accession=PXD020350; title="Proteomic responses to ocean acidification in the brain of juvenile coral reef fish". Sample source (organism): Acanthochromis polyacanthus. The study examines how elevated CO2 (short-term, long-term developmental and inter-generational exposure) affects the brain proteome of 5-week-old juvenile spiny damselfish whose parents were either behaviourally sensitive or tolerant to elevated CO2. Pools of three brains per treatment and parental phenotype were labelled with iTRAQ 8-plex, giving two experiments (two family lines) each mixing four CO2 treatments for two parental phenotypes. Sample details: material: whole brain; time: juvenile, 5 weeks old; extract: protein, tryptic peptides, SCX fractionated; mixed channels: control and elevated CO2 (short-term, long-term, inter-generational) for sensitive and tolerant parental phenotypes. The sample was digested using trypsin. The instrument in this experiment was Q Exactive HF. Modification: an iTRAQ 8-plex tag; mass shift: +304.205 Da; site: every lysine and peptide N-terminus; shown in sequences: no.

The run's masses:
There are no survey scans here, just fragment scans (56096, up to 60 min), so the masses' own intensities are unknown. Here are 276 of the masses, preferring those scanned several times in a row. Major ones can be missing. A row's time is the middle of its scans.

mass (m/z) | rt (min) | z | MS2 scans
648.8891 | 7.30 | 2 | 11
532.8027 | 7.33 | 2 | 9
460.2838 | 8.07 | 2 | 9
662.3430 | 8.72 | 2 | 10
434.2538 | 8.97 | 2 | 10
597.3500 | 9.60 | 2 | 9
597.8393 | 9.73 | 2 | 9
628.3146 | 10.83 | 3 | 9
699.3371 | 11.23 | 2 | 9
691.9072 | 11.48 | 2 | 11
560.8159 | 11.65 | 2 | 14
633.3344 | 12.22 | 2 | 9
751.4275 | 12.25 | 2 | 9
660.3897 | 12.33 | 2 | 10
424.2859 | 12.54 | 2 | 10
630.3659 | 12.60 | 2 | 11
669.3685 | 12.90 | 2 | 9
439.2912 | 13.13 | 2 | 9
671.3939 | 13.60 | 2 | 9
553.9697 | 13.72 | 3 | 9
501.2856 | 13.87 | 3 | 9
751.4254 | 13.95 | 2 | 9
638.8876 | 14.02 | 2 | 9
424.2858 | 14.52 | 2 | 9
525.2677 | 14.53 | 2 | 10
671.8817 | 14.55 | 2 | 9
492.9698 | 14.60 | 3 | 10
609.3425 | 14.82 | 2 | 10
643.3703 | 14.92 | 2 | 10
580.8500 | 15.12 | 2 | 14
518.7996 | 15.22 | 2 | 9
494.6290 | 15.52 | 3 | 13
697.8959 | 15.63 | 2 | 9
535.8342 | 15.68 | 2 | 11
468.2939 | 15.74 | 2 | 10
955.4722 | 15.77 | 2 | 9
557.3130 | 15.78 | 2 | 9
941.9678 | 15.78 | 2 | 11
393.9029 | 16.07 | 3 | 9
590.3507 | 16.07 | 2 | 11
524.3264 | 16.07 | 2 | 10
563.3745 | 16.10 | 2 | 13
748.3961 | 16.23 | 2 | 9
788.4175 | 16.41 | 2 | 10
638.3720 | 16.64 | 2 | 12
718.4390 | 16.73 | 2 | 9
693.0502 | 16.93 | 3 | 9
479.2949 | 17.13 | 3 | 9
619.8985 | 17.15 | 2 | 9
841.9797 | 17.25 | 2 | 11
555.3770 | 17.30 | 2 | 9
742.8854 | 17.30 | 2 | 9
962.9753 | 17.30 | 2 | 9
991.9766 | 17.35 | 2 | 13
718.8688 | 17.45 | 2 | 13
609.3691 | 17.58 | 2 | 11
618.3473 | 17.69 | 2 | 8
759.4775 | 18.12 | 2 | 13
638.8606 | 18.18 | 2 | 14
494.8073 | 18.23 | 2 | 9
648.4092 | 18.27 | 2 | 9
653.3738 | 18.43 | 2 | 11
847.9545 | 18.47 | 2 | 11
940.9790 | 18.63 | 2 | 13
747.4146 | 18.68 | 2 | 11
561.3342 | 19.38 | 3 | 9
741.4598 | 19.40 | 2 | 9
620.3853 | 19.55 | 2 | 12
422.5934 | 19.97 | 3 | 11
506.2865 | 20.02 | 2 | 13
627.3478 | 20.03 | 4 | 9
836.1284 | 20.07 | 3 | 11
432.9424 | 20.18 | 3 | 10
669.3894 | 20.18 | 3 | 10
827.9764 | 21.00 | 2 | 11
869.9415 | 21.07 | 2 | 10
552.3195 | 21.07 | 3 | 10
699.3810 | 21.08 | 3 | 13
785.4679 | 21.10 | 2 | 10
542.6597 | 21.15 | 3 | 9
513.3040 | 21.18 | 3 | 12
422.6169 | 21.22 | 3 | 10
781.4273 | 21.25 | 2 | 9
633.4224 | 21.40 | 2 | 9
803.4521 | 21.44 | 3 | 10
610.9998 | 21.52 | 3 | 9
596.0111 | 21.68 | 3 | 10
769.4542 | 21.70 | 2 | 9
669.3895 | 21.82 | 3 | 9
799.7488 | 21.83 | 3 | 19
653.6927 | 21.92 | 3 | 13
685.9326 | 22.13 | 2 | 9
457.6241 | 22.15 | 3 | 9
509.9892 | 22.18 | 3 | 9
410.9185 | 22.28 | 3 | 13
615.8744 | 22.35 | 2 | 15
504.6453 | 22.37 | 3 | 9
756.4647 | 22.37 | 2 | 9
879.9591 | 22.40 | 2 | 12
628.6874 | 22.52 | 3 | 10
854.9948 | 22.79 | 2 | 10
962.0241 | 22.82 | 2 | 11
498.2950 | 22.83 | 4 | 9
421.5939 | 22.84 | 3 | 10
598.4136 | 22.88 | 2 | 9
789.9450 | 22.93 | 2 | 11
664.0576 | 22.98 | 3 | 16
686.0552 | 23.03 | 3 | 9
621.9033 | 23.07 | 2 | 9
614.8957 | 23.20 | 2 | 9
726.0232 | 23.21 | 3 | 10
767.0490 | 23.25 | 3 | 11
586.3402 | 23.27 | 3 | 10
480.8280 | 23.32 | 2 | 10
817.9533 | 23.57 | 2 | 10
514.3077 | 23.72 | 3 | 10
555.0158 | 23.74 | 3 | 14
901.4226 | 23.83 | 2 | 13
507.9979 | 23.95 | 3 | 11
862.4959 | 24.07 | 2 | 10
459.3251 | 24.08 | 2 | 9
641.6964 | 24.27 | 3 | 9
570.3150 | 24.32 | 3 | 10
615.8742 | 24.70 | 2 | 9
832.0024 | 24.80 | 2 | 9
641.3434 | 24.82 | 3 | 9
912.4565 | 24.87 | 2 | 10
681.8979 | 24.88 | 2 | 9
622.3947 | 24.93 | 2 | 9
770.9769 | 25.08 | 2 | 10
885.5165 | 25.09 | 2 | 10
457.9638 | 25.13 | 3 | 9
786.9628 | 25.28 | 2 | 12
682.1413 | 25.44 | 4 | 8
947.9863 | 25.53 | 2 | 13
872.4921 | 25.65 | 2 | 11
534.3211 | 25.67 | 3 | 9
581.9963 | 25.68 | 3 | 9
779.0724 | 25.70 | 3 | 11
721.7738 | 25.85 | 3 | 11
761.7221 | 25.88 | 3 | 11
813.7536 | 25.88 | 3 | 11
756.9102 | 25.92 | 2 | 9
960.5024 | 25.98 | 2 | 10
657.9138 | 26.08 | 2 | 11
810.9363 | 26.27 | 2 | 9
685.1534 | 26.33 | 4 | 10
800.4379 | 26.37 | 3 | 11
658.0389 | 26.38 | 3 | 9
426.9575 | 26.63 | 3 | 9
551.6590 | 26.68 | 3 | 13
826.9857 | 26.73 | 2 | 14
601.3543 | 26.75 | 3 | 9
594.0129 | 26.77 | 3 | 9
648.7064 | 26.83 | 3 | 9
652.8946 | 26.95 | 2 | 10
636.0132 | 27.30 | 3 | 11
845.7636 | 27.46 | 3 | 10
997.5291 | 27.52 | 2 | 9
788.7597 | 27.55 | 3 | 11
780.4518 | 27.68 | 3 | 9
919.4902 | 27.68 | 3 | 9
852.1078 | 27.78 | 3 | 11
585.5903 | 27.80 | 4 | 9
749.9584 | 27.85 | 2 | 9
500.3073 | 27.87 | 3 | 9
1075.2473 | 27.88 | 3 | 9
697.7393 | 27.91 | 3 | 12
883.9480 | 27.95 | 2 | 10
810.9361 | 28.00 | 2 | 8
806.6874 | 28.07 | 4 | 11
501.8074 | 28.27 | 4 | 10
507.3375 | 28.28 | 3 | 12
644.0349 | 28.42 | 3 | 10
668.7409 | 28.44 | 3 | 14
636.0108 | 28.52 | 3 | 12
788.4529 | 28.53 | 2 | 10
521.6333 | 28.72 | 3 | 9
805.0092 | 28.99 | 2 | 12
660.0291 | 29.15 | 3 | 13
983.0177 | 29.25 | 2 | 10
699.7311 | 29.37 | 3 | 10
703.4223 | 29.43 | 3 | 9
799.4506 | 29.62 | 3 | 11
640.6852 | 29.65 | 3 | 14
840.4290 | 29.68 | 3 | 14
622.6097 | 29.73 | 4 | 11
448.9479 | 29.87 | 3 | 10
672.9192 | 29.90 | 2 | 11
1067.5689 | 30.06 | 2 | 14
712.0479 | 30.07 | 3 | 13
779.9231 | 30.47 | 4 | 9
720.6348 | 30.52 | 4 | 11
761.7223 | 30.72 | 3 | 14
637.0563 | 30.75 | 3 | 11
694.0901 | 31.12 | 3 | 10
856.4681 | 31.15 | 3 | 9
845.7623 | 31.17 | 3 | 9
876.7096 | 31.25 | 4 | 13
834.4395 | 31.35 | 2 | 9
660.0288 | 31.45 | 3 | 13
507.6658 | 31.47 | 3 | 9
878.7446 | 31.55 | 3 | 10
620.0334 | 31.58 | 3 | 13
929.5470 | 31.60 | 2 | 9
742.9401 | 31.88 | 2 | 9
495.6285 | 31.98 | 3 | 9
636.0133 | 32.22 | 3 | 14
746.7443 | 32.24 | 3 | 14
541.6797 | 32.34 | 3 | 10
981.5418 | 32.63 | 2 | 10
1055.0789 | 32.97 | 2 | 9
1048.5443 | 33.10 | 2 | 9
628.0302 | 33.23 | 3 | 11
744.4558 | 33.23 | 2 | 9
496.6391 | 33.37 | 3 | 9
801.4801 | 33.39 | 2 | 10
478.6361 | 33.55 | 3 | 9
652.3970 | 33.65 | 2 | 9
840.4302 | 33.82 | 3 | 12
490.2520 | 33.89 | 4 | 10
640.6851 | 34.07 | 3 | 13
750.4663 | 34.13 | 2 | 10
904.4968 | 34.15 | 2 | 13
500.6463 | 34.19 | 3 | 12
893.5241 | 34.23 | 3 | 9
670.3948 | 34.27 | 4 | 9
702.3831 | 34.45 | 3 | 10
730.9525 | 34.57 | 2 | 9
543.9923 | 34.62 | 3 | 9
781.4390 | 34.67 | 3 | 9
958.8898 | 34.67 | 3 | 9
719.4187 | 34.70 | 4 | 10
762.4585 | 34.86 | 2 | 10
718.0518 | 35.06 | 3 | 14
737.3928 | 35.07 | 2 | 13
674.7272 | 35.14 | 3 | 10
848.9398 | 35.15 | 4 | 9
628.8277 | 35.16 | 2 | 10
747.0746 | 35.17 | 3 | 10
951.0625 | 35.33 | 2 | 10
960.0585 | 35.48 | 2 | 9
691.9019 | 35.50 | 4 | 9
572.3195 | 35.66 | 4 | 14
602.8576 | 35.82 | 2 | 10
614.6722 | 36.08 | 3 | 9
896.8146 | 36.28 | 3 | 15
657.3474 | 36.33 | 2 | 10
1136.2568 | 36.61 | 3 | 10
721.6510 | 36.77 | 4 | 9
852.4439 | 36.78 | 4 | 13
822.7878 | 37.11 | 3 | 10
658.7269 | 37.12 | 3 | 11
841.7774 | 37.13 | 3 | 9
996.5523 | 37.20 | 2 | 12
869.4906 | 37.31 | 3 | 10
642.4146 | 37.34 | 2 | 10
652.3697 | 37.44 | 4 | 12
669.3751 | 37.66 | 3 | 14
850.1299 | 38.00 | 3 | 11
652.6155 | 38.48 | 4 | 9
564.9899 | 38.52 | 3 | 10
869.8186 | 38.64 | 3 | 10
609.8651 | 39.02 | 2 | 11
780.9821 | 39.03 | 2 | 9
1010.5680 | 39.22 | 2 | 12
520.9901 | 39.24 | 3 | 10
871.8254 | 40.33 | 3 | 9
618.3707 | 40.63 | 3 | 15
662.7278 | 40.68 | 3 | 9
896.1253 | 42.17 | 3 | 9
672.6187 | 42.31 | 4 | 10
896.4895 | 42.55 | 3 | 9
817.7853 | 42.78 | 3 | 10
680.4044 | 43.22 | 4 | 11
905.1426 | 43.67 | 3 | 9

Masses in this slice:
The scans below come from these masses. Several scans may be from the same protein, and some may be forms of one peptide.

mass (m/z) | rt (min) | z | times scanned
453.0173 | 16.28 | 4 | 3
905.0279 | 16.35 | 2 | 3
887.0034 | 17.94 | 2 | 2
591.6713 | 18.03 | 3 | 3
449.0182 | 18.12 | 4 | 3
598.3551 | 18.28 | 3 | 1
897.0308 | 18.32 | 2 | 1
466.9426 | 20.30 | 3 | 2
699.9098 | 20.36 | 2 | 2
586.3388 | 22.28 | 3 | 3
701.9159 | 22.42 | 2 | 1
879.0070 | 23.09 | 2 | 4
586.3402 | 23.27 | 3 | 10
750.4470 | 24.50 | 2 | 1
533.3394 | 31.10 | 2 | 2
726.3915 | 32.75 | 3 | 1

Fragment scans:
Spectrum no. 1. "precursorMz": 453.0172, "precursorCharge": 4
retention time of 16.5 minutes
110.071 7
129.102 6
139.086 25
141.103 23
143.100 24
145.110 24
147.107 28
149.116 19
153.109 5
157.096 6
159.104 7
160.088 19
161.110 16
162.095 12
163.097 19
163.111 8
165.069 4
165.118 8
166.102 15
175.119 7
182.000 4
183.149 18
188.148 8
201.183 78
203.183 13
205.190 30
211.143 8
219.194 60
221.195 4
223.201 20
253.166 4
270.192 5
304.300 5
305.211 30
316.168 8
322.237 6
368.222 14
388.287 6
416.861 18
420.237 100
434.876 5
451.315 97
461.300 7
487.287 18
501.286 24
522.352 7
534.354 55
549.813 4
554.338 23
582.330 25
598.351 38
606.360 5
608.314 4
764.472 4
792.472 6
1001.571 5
Matched peaks: 451.315 = y1 +K, 598.351 = y2 +M(+15.99), 420.237 = b1 +D, 1001.571 = b7, 501.286 = b7²⁺, 549.813 = b8²⁺ +P, 606.360 = b9²⁺ +L, 534.354 = y2-CH4SO, 305.211 = cleaved tag
Sequence: DLRPGSAPLM(+15.99)K, probability 0.99
Protein: Hemoglobin embryonic subunit alpha-like (A0A3Q1GVW1) (or a close relative)

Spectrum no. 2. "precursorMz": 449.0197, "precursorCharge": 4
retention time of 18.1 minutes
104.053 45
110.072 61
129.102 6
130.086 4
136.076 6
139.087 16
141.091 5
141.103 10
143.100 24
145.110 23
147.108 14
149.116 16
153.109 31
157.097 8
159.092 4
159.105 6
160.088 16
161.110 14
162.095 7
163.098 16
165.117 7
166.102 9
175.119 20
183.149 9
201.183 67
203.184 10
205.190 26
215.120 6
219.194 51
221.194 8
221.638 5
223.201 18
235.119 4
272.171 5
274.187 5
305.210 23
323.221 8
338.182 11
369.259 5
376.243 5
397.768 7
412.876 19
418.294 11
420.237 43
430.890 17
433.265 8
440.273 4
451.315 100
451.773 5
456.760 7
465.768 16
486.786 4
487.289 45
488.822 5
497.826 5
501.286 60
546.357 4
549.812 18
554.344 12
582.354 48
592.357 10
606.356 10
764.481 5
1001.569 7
Compared with scan 1, this peptide measures about 15.99 Da lighter. The peaks in common include scan 1's b1, b7, b7²⁺, b8²⁺, b9²⁺ and y1. Shifted by that mass: that scan's y2 to 582.354.
Matched peaks: 451.315 = y1 +K, 582.354 = y2 +M, 420.237 = b1 +D, 465.768 = b6²⁺, 1001.569 = b7 +A, 501.286 = b7²⁺, 549.812 = b8²⁺ +P, 606.356 = b9²⁺ +L, 456.760 = b6-H2O²⁺, 104.053 = imm. M, 305.210 = cleaved tag
Sequence: DLRPGSAPLMK, probability 0.99
Protein: Hemoglobin embryonic subunit alpha-like (A0A3Q1GVW1) (or a close relative)

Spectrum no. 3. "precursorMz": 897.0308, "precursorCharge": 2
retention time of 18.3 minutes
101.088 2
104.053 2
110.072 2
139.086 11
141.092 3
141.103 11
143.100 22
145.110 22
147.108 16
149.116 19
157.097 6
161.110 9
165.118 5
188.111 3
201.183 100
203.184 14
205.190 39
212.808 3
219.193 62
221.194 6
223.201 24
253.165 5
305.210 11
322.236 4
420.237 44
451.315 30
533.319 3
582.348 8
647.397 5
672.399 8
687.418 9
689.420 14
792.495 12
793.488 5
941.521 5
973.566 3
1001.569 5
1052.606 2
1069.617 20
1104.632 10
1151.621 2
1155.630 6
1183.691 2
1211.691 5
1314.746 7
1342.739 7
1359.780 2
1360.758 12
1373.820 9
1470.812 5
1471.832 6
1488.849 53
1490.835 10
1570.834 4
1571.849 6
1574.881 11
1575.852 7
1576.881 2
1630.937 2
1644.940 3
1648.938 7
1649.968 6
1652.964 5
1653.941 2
Same neutral mass as scan 2, in a different charge state and at about the same time. Recurring here: scan 2's b1, b7, y1 and y2.
Matched peaks: 451.315 = y1 +K, 582.348 = y2 +M, 792.495 = y4 +PL, 1104.632 = y8, 1373.820 = y10 +LR, 687.418 = y10²⁺, 420.237 = b1 +D, 533.319 = b2 +L, 689.420 = b3 +R, 1001.569 = b7, 1211.691 = b9 +PL, 1342.739 = b10 +M, 672.399 = b3-NH3, 973.566 = a7, 1314.746 = a10, 104.053 = imm. M, 305.210 = cleaved tag
Sequence: DLRPGSAPLMK, probability 0.99
Protein: Hemoglobin embryonic subunit alpha-like (A0A3Q1GVW1) (or a close relative)

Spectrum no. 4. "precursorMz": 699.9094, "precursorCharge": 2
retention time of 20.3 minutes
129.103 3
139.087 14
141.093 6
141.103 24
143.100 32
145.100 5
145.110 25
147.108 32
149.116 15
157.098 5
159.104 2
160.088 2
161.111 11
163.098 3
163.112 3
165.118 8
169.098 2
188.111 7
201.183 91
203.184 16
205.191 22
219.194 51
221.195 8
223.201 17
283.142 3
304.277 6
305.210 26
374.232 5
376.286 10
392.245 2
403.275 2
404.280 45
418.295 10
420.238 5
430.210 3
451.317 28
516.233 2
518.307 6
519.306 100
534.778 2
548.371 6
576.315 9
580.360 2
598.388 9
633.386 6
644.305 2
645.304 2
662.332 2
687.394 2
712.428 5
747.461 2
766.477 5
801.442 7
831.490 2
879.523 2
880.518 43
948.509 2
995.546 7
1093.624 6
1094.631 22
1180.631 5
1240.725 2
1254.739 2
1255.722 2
Matched peaks: 451.317 = y1 +K, 598.388 = y2 +F, 712.428 = y3 +N, 880.518 = y5 +PA, 995.546 = y6 +D, 404.280 = b1 +V, 519.306 = b2 +D, 687.394 = b4 +PA, 801.442 = b5 +N, 948.509 = b6 +F, 376.286 = a1, 430.210 = internal PANF, 305.210 = cleaved tag
Sequence: VDPANFK, probability 0.99
Protein: Hemoglobin embryonic subunit alpha-like (A0A3Q1GVW1) (or a close relative)

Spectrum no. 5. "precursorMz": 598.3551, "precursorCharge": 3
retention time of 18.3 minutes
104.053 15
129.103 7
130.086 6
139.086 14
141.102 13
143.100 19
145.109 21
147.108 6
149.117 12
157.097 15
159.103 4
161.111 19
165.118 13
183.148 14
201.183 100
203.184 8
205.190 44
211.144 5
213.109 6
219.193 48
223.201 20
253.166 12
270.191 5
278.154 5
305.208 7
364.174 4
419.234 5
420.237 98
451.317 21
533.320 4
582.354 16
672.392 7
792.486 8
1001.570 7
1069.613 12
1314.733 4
Same neutral mass as scan 3, in a different charge state and at about the same time. Shared peaks include that scan's b1, b2, b7, y1, y2 and y4.
Matched peaks: 451.317 = y1 +K, 582.354 = y2 +M, 792.486 = y4 +PL, 420.237 = b1 +D, 533.320 = b2 +L, 1001.570 = b7, 672.392 = b3-NH3, 104.053 = imm. M, 305.208 = cleaved tag
Sequence: DLRPGSAPLMK, probability 0.99
Protein: Hemoglobin embryonic subunit alpha-like (A0A3Q1GVW1) (or a close relative)

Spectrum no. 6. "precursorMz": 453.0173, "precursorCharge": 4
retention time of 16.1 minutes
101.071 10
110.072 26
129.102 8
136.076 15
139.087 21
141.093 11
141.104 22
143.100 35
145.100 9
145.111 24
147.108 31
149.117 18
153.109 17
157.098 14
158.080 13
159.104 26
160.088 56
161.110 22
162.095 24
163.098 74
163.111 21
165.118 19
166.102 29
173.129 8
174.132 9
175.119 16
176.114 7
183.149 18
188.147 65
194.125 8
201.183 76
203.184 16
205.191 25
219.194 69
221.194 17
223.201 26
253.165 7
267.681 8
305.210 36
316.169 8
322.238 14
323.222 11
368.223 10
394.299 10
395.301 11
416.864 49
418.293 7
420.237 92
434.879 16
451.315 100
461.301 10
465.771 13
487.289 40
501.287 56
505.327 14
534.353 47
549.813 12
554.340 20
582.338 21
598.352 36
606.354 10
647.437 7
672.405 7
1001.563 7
The same precursor as scan 1 and at about the same time. The peaks in common include that scan's b1, b7, b7²⁺, b8²⁺, b9²⁺, y1 and y2.
Matched peaks: 451.315 = y1 +K, 598.352 = y2 +M(+15.99), 420.237 = b1 +D, 465.771 = b6²⁺, 1001.563 = b7 +A, 501.287 = b7²⁺, 549.813 = b8²⁺ +P, 606.354 = b9²⁺ +L, 534.353 = y2-CH4SO, 647.437 = y3-CH4SO, 505.327 = a2, 305.210 = cleaved tag
Sequence: DLRPGSAPLM(+15.99)K, probability 0.99
Protein: Hemoglobin embryonic subunit alpha-like (A0A3Q1GVW1) (or a close relative)

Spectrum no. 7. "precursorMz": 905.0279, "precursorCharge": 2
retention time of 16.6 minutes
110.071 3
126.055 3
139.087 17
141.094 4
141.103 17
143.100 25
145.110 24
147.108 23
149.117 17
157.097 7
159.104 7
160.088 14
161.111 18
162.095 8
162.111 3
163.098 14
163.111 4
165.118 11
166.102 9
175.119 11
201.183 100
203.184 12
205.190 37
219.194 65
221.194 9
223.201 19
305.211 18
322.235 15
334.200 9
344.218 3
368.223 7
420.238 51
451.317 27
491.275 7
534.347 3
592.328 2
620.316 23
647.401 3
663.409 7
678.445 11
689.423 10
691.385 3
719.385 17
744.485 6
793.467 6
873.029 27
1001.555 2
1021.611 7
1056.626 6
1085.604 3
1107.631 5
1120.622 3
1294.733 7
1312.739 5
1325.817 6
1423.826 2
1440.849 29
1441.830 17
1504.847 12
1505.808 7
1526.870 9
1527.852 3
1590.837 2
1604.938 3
The same neutral mass as scan 6, in a different charge state and at about the same time. Recurring here: that scan's b1, b7 and y1.
Matched peaks: 451.317 = y1 +K, 1120.622 = y8, 420.238 = b1 +D, 689.423 = b3 +LR, 1001.555 = b7, 744.485 = y4-CH4SO, 1056.626 = y8-CH4SO, 1325.817 = y10-CH4SO, 1294.733 = b10-CH4SO, 873.029 = parent-CH4SO²⁺, 305.211 = cleaved tag
Sequence: DLRPGSAPLM(+15.99)K, probability 0.90
Protein: Hemoglobin embryonic subunit alpha-like (A0A3Q1GVW1) (or a close relative)

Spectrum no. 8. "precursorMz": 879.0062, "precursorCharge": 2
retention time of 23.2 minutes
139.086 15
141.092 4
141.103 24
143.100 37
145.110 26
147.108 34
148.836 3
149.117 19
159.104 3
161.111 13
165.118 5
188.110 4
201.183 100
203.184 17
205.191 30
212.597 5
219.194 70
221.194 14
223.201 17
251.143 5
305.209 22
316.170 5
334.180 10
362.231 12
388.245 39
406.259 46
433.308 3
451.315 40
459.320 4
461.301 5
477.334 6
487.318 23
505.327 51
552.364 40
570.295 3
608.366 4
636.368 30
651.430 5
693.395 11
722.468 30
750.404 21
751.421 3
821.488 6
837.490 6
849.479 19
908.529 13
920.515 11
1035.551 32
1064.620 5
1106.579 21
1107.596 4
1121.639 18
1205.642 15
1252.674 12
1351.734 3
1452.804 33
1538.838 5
Matched peaks: 451.315 = y1 +K, 552.364 = y2 +T, 651.430 = y3 +V, 722.468 = y4 +A, 837.490 = y5 +D, 908.529 = y6 +A, 1064.620 = y8 +GV, 1121.639 = y9 +G, 1252.674 = y10 +M, 1351.734 = y11 +V, 406.259 = b1 +T, 505.327 = b2 +V, 636.368 = b3 +M, 693.395 = b4 +G, 750.404 = b5 +G, 849.479 = b6 +V, 920.515 = b7 +A, 1035.551 = b8 +D, 1106.579 = b9 +A, 1205.642 = b10 +V, 433.308 = y1-H2O, 487.318 = b2-H2O, 477.334 = a2, 608.366 = a3, 305.209 = cleaved tag
Sequence: TVMGGVADAVTK, probability 0.99
Protein: Hemoglobin embryonic subunit alpha-like (A0A3Q1GVW1) (or a close relative)

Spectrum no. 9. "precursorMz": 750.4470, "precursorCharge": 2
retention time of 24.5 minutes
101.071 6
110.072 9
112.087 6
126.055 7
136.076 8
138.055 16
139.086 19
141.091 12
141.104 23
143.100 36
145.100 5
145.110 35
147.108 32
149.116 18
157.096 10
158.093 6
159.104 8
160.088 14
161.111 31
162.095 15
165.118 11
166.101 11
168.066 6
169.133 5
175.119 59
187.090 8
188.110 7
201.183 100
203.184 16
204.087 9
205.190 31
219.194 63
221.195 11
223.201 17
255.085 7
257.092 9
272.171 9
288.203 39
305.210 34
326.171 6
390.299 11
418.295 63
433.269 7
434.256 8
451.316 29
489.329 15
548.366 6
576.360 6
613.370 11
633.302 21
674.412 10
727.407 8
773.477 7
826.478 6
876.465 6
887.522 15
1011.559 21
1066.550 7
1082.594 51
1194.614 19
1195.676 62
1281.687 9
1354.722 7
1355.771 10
Matched peaks: 175.119 = y1 +R, 288.203 = y2 +L, 613.370 = y5 +PVE, 727.407 = y6 +N, 826.478 = y7 +V, 1011.559 = y9 +GQ, 1082.594 = y10 +A, 418.295 = b1 +L, 489.329 = b2 +A, 674.412 = b4 +GQ, 773.477 = b5 +V, 887.522 = b6 +N, 158.093 = y1-NH3, 1195.676 = b9-NH3, 390.299 = a1, 326.171 = internal PVE, 101.071 = imm. Q, 112.087 = imm. R-NH3, 305.210 = cleaved tag
Sequence: LAGQVNPVELR, probability 0.99
Protein: Biliverdin reductase A (A0A3Q1EC89)

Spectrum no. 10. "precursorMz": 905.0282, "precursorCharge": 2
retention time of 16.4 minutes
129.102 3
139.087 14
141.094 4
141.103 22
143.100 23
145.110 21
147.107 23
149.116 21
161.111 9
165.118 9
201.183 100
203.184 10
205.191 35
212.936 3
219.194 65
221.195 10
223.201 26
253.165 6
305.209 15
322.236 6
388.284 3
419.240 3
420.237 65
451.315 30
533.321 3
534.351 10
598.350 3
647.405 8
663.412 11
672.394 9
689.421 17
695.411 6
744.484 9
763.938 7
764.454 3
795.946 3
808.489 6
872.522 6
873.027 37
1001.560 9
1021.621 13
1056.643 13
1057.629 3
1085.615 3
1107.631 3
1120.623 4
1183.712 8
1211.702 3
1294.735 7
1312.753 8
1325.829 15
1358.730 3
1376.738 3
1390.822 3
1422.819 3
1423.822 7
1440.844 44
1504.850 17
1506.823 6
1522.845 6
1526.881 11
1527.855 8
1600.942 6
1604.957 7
Same precursor as scan 7 and at about the same time. Recurring here: scan 7's b1, b3, b7, y1 and y8.
Matched peaks: 451.315 = y1 +K, 598.350 = y2 +M(+15.99), 808.489 = y4 +PL, 1120.623 = y8, 695.411 = y10²⁺ +LR, 420.237 = b1 +D, 533.321 = b2 +L, 689.421 = b3 +R, 1001.560 = b7, 1211.702 = b9 +PL, 1358.730 = b10 +M(+15.99), 534.351 = y2-CH4SO, 744.484 = y4-CH4SO, 663.412 = y10-CH4SO²⁺, 672.394 = b3-NH3, 1294.735 = b10-CH4SO, 873.027 = parent-CH4SO²⁺, 305.209 = cleaved tag
Sequence: DLRPGSAPLM(+15.99)K, probability 0.99
Protein: Hemoglobin embryonic subunit alpha-like (A0A3Q1GVW1) (or a close relative)

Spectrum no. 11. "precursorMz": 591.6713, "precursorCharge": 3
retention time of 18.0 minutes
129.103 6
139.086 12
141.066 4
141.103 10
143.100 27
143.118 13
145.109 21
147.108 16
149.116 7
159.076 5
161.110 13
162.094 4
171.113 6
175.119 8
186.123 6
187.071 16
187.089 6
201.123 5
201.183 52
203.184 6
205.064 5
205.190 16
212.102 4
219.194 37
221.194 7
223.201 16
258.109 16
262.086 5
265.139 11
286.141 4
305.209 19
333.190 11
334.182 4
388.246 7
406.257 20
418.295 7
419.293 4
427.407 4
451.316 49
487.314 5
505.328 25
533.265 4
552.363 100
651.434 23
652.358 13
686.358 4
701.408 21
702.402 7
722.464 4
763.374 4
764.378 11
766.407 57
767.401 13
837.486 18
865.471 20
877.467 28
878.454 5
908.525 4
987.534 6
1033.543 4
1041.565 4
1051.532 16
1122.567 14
Compared with scan 8, this peptide measures about 15.99 Da heavier. Shared peaks include scan 8's b1, b2, y1, y2, y3, y4, y5 and y6. Moved by the same mass: that scan's b3 to 652.358, b5 to 766.407, b6 to 865.471, b8 to 1051.532, b9 to 1122.567.
Matched peaks: 451.316 = y1 +K, 552.363 = y2 +T, 651.434 = y3 +V, 722.464 = y4 +A, 837.486 = y5 +D, 908.525 = y6 +A, 406.257 = b1 +T, 505.328 = b2 +V, 652.358 = b3 +M(+15.99), 766.407 = b5 +GG, 865.471 = b6 +V, 1051.532 = b8 +AD, 1122.567 = b9 +A, 487.314 = b2-H2O, 702.402 = b5-CH4SO, 987.534 = b8-CH4SO, 143.118 = internal VA-CO, 159.076 = internal AD-CO, 171.113 = internal VA, 187.071 = internal AD, 201.123 = internal VT, 205.064 = internal M(+15.99)G, 258.109 = internal ADA, 262.086 = internal M(+15.99)GG, 305.209 = cleaved tag
Sequence: TVM(+15.99)GGVADAVTK, probability 0.99
Protein: Hemoglobin embryonic subunit alpha-like (A0A3Q1GVW1) (or a close relative)

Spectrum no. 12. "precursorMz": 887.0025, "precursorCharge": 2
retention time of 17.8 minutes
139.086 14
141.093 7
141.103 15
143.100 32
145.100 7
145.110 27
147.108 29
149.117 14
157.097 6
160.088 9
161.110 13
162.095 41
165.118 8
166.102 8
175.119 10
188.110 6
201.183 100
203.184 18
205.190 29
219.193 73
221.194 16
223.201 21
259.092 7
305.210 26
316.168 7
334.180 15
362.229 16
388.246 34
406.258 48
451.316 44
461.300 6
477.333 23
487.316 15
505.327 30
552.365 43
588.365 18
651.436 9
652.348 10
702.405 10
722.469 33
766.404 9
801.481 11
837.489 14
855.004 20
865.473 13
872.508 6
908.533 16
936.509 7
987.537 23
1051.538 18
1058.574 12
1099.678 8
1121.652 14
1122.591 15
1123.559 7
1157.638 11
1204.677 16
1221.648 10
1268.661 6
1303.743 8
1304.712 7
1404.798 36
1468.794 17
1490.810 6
Same neutral mass as scan 11, in a different charge state and at about the same time. The peaks in common include that scan's b6, b8, y1, y2, y3, y4, y5 and y6.
Matched peaks: 451.316 = y1 +K, 552.365 = y2 +T, 651.436 = y3 +V, 722.469 = y4 +A, 837.489 = y5 +D, 908.533 = y6 +A, 1121.652 = y9 +GGV, 406.258 = b1 +T, 505.327 = b2 +V, 766.404 = b5 +M(+15.99)GG, 865.473 = b6 +V, 936.509 = b7 +A, 1051.538 = b8 +D, 1221.648 = b10 +AV, 1204.677 = y10-CH4SO, 1303.743 = y11-CH4SO, 487.316 = b2-H2O, 588.365 = b3-CH4SO, 702.405 = b5-CH4SO, 872.508 = b7-CH4SO, 987.537 = b8-CH4SO, 1058.574 = b9-CH4SO, 1157.638 = b10-CH4SO, 477.333 = a2, 855.004 = parent-CH4SO²⁺, 305.210 = cleaved tag
Sequence: TVM(+15.99)GGVADAVTK, probability 0.99
Protein: Hemoglobin embryonic subunit alpha-like (A0A3Q1GVW1) (or a close relative)

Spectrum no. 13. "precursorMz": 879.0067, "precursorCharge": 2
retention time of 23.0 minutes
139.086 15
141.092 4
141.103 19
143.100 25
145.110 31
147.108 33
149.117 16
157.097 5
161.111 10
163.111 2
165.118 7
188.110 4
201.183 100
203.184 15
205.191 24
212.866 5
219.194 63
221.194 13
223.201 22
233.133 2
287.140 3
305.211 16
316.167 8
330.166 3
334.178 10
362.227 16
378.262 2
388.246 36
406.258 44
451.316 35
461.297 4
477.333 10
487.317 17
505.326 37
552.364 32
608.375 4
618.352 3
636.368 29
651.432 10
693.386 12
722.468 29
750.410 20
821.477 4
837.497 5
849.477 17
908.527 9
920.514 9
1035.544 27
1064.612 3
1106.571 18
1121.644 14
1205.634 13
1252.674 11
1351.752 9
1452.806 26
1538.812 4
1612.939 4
Same precursor as scan 8 and at about the same time. The peaks in common include scan 8's y3, y4, y5, y6, y8, y9, y10 and y11.
Matched peaks: 451.316 = y1 +K, 552.364 = y2 +T, 651.432 = y3 +V, 722.468 = y4 +A, 837.497 = y5 +D, 908.527 = y6 +A, 1064.612 = y8 +GV, 1121.644 = y9 +G, 1252.674 = y10 +M, 1351.752 = y11 +V, 406.258 = b1 +T, 505.326 = b2 +V, 636.368 = b3 +M, 693.386 = b4 +G, 750.410 = b5 +G, 849.477 = b6 +V, 920.514 = b7 +A, 1035.544 = b8 +D, 1106.571 = b9 +A, 1205.634 = b10 +V, 487.317 = b2-H2O, 618.352 = b3-H2O, 378.262 = a1, 477.333 = a2, 608.375 = a3, 821.477 = a6, 157.097 = internal GV, 305.211 = cleaved tag
Sequence: TVMGGVADAVTK, probability 0.99
Protein: Hemoglobin embryonic subunit alpha-like (A0A3Q1GVW1) (or a close relative)

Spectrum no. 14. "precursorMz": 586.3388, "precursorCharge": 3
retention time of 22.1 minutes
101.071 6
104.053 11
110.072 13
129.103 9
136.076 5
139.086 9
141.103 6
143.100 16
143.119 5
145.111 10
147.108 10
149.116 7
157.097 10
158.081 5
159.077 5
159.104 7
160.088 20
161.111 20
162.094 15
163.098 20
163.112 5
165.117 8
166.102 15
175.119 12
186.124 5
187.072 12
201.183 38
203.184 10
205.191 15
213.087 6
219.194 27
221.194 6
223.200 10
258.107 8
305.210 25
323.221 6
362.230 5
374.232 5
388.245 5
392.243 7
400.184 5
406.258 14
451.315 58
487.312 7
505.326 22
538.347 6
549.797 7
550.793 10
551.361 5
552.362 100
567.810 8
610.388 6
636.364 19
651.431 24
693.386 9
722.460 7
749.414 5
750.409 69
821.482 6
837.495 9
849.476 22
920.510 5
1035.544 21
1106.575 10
The same neutral mass as scan 8, in a different charge state. The peaks in common include scan 8's b7, b8, b9, y1, y2, y3, y4 and y5.
Matched peaks: 451.315 = y1 +K, 552.362 = y2 +T, 651.431 = y3 +V, 722.460 = y4 +A, 837.495 = y5 +D, 406.258 = b1 +T, 505.326 = b2 +V, 636.364 = b3 +M, 693.386 = b4 +G, 750.409 = b5 +G, 849.476 = b6 +V, 920.510 = b7 +A, 1035.544 = b8 +D, 1106.575 = b9 +A, 487.312 = b2-H2O, 821.482 = a6, 129.103 = internal GV-CO, 157.097 = internal GV, 159.077 = internal AD-CO, 187.072 = internal AD, 258.107 = internal ADA, 104.053 = imm. M, 305.210 = cleaved tag
Sequence: TVMGGVADAVTK, probability 0.99
Protein: Hemoglobin embryonic subunit alpha-like (A0A3Q1GVW1) (or a close relative)

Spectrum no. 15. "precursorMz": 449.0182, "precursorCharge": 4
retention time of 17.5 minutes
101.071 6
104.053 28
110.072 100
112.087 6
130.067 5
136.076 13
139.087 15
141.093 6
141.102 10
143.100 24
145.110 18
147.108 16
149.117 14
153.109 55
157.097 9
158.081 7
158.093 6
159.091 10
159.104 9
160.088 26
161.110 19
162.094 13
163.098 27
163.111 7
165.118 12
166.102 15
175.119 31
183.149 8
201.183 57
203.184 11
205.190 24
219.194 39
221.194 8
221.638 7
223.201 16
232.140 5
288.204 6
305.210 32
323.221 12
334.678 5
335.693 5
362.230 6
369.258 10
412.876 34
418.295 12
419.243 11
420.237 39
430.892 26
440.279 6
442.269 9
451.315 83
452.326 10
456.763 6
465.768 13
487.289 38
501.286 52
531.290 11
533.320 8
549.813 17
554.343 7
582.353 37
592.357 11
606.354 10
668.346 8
Same neutral mass as scan 5, at another charge. The peaks in common include that scan's b1, b2, y1 and y2.
Matched peaks: 451.315 = y1 +K, 582.353 = y2 +M, 420.237 = b1 +D, 533.320 = b2 +L, 465.768 = b6²⁺, 501.286 = b7²⁺ +A, 549.813 = b8²⁺ +P, 606.354 = b9²⁺ +L, 456.763 = b6-H2O²⁺, 104.053 = imm. M, 112.087 = imm. R-NH3, 305.210 = cleaved tag
Sequence: DLRPGSAPLMK, probability 0.99
Protein: Hemoglobin embryonic subunit alpha-like (A0A3Q1GVW1) (or a close relative)

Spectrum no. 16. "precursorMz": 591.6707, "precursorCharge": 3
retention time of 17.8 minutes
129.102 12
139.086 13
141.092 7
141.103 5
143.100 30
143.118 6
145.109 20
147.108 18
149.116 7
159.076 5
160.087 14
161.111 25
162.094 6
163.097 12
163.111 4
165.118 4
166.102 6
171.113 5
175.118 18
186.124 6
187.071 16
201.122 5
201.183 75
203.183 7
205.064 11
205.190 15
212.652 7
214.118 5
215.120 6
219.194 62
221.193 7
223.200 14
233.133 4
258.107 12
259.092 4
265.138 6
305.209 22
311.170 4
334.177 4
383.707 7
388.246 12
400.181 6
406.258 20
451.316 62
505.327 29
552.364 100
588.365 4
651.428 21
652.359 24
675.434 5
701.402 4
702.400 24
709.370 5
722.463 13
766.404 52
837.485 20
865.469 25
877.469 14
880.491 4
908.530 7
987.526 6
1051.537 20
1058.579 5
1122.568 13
The same neutral mass as scan 12, at another charge and at about the same time. The peaks in common include that scan's b6, b8, y1, y2, y3, y4, y5 and y6.
Matched peaks: 451.316 = y1 +K, 552.364 = y2 +T, 651.428 = y3 +V, 722.463 = y4 +A, 837.485 = y5 +D, 908.530 = y6 +A, 406.258 = b1 +T, 505.327 = b2 +V, 652.359 = b3 +M(+15.99), 709.370 = b4 +G, 766.404 = b5 +G, 865.469 = b6 +V, 1051.537 = b8 +AD, 1122.568 = b9 +A, 588.365 = b3-CH4SO, 702.400 = b5-CH4SO, 1058.579 = b9-CH4SO, 143.118 = internal VA-CO, 159.076 = internal AD-CO, 171.113 = internal VA, 187.071 = internal AD, 201.122 = internal VT, 205.064 = internal M(+15.99)G, 214.118 = internal GGV, 258.107 = internal ADA, 305.209 = cleaved tag
Sequence: TVM(+15.99)GGVADAVTK, probability 0.99
Protein: Hemoglobin embryonic subunit alpha-like (A0A3Q1GVW1) (or a close relative)

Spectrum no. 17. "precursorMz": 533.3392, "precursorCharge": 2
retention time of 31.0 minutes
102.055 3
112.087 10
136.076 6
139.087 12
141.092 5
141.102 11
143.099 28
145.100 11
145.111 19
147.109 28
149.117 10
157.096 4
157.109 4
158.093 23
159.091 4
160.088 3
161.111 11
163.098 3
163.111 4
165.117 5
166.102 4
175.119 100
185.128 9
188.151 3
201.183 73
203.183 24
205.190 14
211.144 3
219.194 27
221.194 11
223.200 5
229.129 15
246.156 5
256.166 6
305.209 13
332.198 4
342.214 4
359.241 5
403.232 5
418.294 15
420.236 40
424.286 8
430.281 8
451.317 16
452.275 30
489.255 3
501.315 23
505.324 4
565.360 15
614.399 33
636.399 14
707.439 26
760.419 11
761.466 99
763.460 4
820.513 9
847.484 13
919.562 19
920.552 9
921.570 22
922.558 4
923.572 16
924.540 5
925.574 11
Matched peaks: 175.119 = y1 +R, 246.156 = y2 +A, 359.241 = y3 +L, 430.281 = y4 +A, 501.315 = y5 +A, 614.399 = y6 +L, 565.360 = b2 +FL, 636.399 = b3 +A, 707.439 = b4 +A, 157.109 = y1-H2O, 158.093 = y1-NH3, 229.129 = y2-NH3, 342.214 = y3-NH3, 424.286 = a1, 256.166 = internal LAA, 112.087 = imm. R-NH3
Sequence: FLAALAR, probability 0.99
Protein: Hemoglobin embryonic subunit alpha-like (A0A3Q1GVW1) (or a close relative)

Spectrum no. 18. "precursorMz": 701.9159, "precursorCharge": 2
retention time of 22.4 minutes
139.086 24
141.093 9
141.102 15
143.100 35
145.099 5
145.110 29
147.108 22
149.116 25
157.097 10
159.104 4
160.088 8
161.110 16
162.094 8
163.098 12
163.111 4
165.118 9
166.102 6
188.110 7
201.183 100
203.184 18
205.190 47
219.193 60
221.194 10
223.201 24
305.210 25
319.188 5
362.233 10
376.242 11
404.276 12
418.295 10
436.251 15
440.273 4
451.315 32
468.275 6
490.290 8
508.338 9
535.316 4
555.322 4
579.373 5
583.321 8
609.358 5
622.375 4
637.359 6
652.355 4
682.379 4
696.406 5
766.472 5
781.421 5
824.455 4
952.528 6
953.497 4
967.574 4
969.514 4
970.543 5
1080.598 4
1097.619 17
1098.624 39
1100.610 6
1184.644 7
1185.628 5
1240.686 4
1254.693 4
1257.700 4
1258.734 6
Matched peaks: 451.315 = y1 +K, 508.338 = y2 +G, 579.373 = y3 +A, 967.574 = y6 +FLQ, 436.251 = b1 +M, 583.321 = b2 +F, 696.406 = b3 +L, 824.455 = b4 +Q, 952.528 = b6 +AG, 555.322 = a2, 305.210 = cleaved tag
Sequence: MFLQAGK, probability 0.90
Protein: Biliverdin reductase A (A0A3Q1EC89)

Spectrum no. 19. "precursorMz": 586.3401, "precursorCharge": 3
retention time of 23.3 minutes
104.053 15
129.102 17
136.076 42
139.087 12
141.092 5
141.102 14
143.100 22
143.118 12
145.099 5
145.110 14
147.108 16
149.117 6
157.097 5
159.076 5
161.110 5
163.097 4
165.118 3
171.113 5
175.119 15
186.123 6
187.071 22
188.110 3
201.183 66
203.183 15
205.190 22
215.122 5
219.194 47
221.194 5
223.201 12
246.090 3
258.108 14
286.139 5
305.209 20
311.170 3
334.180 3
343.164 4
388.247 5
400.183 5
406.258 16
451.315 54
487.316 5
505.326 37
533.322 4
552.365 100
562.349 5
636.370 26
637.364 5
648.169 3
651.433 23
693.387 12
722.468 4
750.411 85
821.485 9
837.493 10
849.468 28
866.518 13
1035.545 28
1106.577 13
The same neutral mass as scan 13, in a different charge state and at about the same time. Recurring here: scan 13's b6, b8, b9, y1, y2, y3, y4 and y5.
Matched peaks: 451.315 = y1 +K, 552.365 = y2 +T, 651.433 = y3 +V, 722.468 = y4 +A, 837.493 = y5 +D, 406.258 = b1 +T, 505.326 = b2 +V, 636.370 = b3 +M, 693.387 = b4 +G, 750.411 = b5 +G, 849.468 = b6 +V, 1035.545 = b8 +AD, 1106.577 = b9 +A, 487.316 = b2-H2O, 821.485 = a6, 129.102 = internal GV-CO, 143.118 = internal VA-CO, 157.097 = internal GV, 159.076 = internal AD-CO, 171.113 = internal VA, 187.071 = internal AD, 246.090 = internal MGG, 258.108 = internal ADA, 286.139 = internal VAD, 104.053 = imm. M, 305.209 = cleaved tag
Sequence: TVMGGVADAVTK, probability 0.99
Protein: Hemoglobin embryonic subunit alpha-like (A0A3Q1GVW1) (or a close relative)

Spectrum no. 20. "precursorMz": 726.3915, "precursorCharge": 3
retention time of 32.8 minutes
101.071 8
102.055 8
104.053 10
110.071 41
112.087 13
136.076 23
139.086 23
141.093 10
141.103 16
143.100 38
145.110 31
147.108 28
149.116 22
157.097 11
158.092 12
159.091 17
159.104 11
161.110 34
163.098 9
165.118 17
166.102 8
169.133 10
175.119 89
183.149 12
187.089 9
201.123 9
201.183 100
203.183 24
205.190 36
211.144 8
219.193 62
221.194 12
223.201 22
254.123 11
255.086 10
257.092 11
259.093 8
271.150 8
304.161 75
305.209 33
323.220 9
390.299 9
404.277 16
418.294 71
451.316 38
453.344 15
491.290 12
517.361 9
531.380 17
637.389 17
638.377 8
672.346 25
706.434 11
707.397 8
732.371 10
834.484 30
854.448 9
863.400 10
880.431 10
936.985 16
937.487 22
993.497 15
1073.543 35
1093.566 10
Matched peaks: 175.119 = y1 +R, 304.161 = y2 +E, 732.371 = y5 +WIE, 863.400 = y6 +M, 1073.543 = y8 +PL, 672.346 = y10²⁺ +NR, 418.294 = b1 +L, 531.380 = b2 +L, 834.484 = b5 +TSD, 158.092 = y1-NH3, 390.299 = a1, 102.055 = imm. E, 104.053 = imm. M, 112.087 = imm. R-NH3, 159.091 = imm. W, 305.209 = cleaved tag
Sequence: LLTSDNRPLMWIEER, probability 0.99
Protein: Biliverdin reductase A (A0A3Q1EC89)

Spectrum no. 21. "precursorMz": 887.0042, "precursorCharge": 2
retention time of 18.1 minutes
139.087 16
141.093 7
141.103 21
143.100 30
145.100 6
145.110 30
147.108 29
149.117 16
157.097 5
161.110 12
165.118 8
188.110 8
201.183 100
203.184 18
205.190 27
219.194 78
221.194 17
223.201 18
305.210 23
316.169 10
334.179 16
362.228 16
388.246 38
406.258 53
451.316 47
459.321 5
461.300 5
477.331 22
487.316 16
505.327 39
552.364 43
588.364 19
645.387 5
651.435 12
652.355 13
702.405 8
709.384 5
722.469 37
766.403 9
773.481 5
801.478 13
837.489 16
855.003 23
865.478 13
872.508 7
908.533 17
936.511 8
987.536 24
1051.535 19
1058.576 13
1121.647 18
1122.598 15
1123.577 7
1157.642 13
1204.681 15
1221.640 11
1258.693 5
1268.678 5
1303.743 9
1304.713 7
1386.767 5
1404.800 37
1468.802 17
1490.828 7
The same neutral mass as scan 11, at another charge and at about the same time. Recurring here: scan 11's b6, b8, y1, y2, y3, y4, y5 and y6.
Matched peaks: 451.316 = y1 +K, 552.364 = y2 +T, 651.435 = y3 +V, 722.469 = y4 +A, 837.489 = y5 +D, 908.533 = y6 +A, 1121.647 = y9 +GGV, 1268.678 = y10 +M(+15.99), 406.258 = b1 +T, 505.327 = b2 +V, 652.355 = b3 +M(+15.99), 709.384 = b4 +G, 766.403 = b5 +G, 865.478 = b6 +V, 936.511 = b7 +A, 1051.535 = b8 +D, 1221.640 = b10 +AV, 1204.681 = y10-CH4SO, 1303.743 = y11-CH4SO, 487.316 = b2-H2O, 588.364 = b3-CH4SO, 645.387 = b4-CH4SO, 702.405 = b5-CH4SO, 801.478 = b6-CH4SO, 872.508 = b7-CH4SO, 987.536 = b8-CH4SO, 1058.576 = b9-CH4SO, 1157.642 = b10-CH4SO, 1258.693 = b11-CH4SO, 477.331 = a2, 855.003 = parent-CH4SO²⁺, 305.210 = cleaved tag
Sequence: TVM(+15.99)GGVADAVTK, probability 0.99
Protein: Hemoglobin embryonic subunit alpha-like (A0A3Q1GVW1) (or a close relative)

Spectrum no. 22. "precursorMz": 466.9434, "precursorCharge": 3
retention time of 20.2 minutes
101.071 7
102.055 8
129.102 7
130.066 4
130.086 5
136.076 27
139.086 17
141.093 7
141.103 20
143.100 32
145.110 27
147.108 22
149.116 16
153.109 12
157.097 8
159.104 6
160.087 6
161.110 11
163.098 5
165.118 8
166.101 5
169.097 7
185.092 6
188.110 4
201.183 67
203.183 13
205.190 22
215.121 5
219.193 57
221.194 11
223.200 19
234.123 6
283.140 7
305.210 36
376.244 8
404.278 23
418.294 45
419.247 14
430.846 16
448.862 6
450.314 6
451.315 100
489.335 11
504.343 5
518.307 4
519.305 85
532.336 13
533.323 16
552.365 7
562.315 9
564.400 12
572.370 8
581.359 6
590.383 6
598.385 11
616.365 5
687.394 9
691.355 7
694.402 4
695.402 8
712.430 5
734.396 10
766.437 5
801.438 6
Same neutral mass as scan 4, in a different charge state and at about the same time. Shared peaks include that scan's b1, b2, b4, b5, y1, y2 and y3.
Matched peaks: 451.315 = y1 +K, 598.385 = y2 +F, 712.430 = y3 +N, 404.278 = b1 +V, 519.305 = b2 +D, 616.365 = b3 +P, 687.394 = b4 +A, 801.438 = b5 +N, 581.359 = y2-NH3, 695.402 = y3-NH3, 766.437 = y4-NH3, 283.140 = internal PAN, 305.210 = cleaved tag
Sequence: VDPANFK, probability 0.99
Protein: Hemoglobin embryonic subunit alpha-like (A0A3Q1GVW1) (or a close relative)

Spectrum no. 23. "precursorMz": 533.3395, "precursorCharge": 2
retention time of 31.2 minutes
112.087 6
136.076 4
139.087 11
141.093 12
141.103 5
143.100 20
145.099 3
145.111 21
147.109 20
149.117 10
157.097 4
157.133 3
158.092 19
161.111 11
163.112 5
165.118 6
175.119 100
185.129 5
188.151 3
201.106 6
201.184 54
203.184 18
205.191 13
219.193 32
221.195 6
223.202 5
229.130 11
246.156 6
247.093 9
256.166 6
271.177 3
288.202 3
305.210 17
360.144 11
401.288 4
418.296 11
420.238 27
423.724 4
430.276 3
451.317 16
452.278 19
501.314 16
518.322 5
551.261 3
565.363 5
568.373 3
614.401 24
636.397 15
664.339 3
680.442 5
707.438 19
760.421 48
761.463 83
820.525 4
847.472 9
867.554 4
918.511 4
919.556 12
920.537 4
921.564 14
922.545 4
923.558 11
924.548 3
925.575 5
The same precursor as scan 17 and at about the same time. The peaks in common include scan 17's b2, b3, b4, y1, y2, y4, y5 and y6.
Matched peaks: 175.119 = y1 +R, 246.156 = y2 +A, 430.276 = y4 +AL, 501.314 = y5 +A, 614.401 = y6 +L, 452.278 = b1 +F, 565.363 = b2 +L, 636.397 = b3 +A, 707.438 = b4 +A, 820.525 = b5 +L, 158.092 = y1-NH3, 229.130 = y2-NH3, 256.166 = internal LAA, 112.087 = imm. R-NH3, 305.210 = cleaved tag
Sequence: FLAALAR, probability 0.99
Protein: Hemoglobin embryonic subunit alpha-like (A0A3Q1GVW1) (or a close relative)

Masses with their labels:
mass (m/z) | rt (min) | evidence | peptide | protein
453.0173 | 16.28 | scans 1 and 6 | DLRPGSAPLM(+15.99)K | Hemoglobin embryonic subunit alpha-like (A0A3Q1GVW1) (or a close relative)
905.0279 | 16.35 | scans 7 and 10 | DLRPGSAPLM(+15.99)K | Hemoglobin embryonic subunit alpha-like (A0A3Q1GVW1) (or a close relative)
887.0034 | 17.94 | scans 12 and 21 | TVM(+15.99)GGVADAVTK | Hemoglobin embryonic subunit alpha-like (A0A3Q1GVW1) (or a close relative)
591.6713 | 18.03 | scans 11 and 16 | TVM(+15.99)GGVADAVTK | Hemoglobin embryonic subunit alpha-like (A0A3Q1GVW1) (or a close relative)
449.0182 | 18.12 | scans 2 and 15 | DLRPGSAPLMK | Hemoglobin embryonic subunit alpha-like (A0A3Q1GVW1) (or a close relative)
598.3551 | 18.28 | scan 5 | DLRPGSAPLMK | Hemoglobin embryonic subunit alpha-like (A0A3Q1GVW1) (or a close relative)
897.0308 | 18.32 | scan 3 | DLRPGSAPLMK | Hemoglobin embryonic subunit alpha-like (A0A3Q1GVW1) (or a close relative)
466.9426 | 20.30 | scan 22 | VDPANFK | Hemoglobin embryonic subunit alpha-like (A0A3Q1GVW1) (or a close relative)
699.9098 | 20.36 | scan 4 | VDPANFK | Hemoglobin embryonic subunit alpha-like (A0A3Q1GVW1) (or a close relative)
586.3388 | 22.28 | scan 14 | TVMGGVADAVTK | Hemoglobin embryonic subunit alpha-like (A0A3Q1GVW1) (or a close relative)
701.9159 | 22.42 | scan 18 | MFLQAGK | Biliverdin reductase A (A0A3Q1EC89)
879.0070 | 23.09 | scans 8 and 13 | TVMGGVADAVTK | Hemoglobin embryonic subunit alpha-like (A0A3Q1GVW1) (or a close relative)
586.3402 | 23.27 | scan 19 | TVMGGVADAVTK | Hemoglobin embryonic subunit alpha-like (A0A3Q1GVW1) (or a close relative)
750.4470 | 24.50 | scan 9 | LAGQVNPVELR | Biliverdin reductase A (A0A3Q1EC89)
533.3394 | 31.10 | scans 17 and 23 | FLAALAR | Hemoglobin embryonic subunit alpha-like (A0A3Q1GVW1) (or a close relative)
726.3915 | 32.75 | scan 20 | LLTSDNRPLMWIEER | Biliverdin reductase A (A0A3Q1EC89)

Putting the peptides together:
- Scans 1, 2, 3, 4, 5, 6, 7, 8, 10, 11, 12, 13, 14, 15, 16, 17, 19, 21, 22 and 23: 4 peptides of Hemoglobin embryonic subunit alpha-like (A0A3Q1GVW1). These scans cover residues 49-59, 63-74, 95-101 and 130-136 of its 143 residues.
- Scans 9, 18 and 20: 3 peptides of Biliverdin reductase A (A0A3Q1EC89). These scans cover residues 81-87, 199-213 and 257-267 of its 289 residues.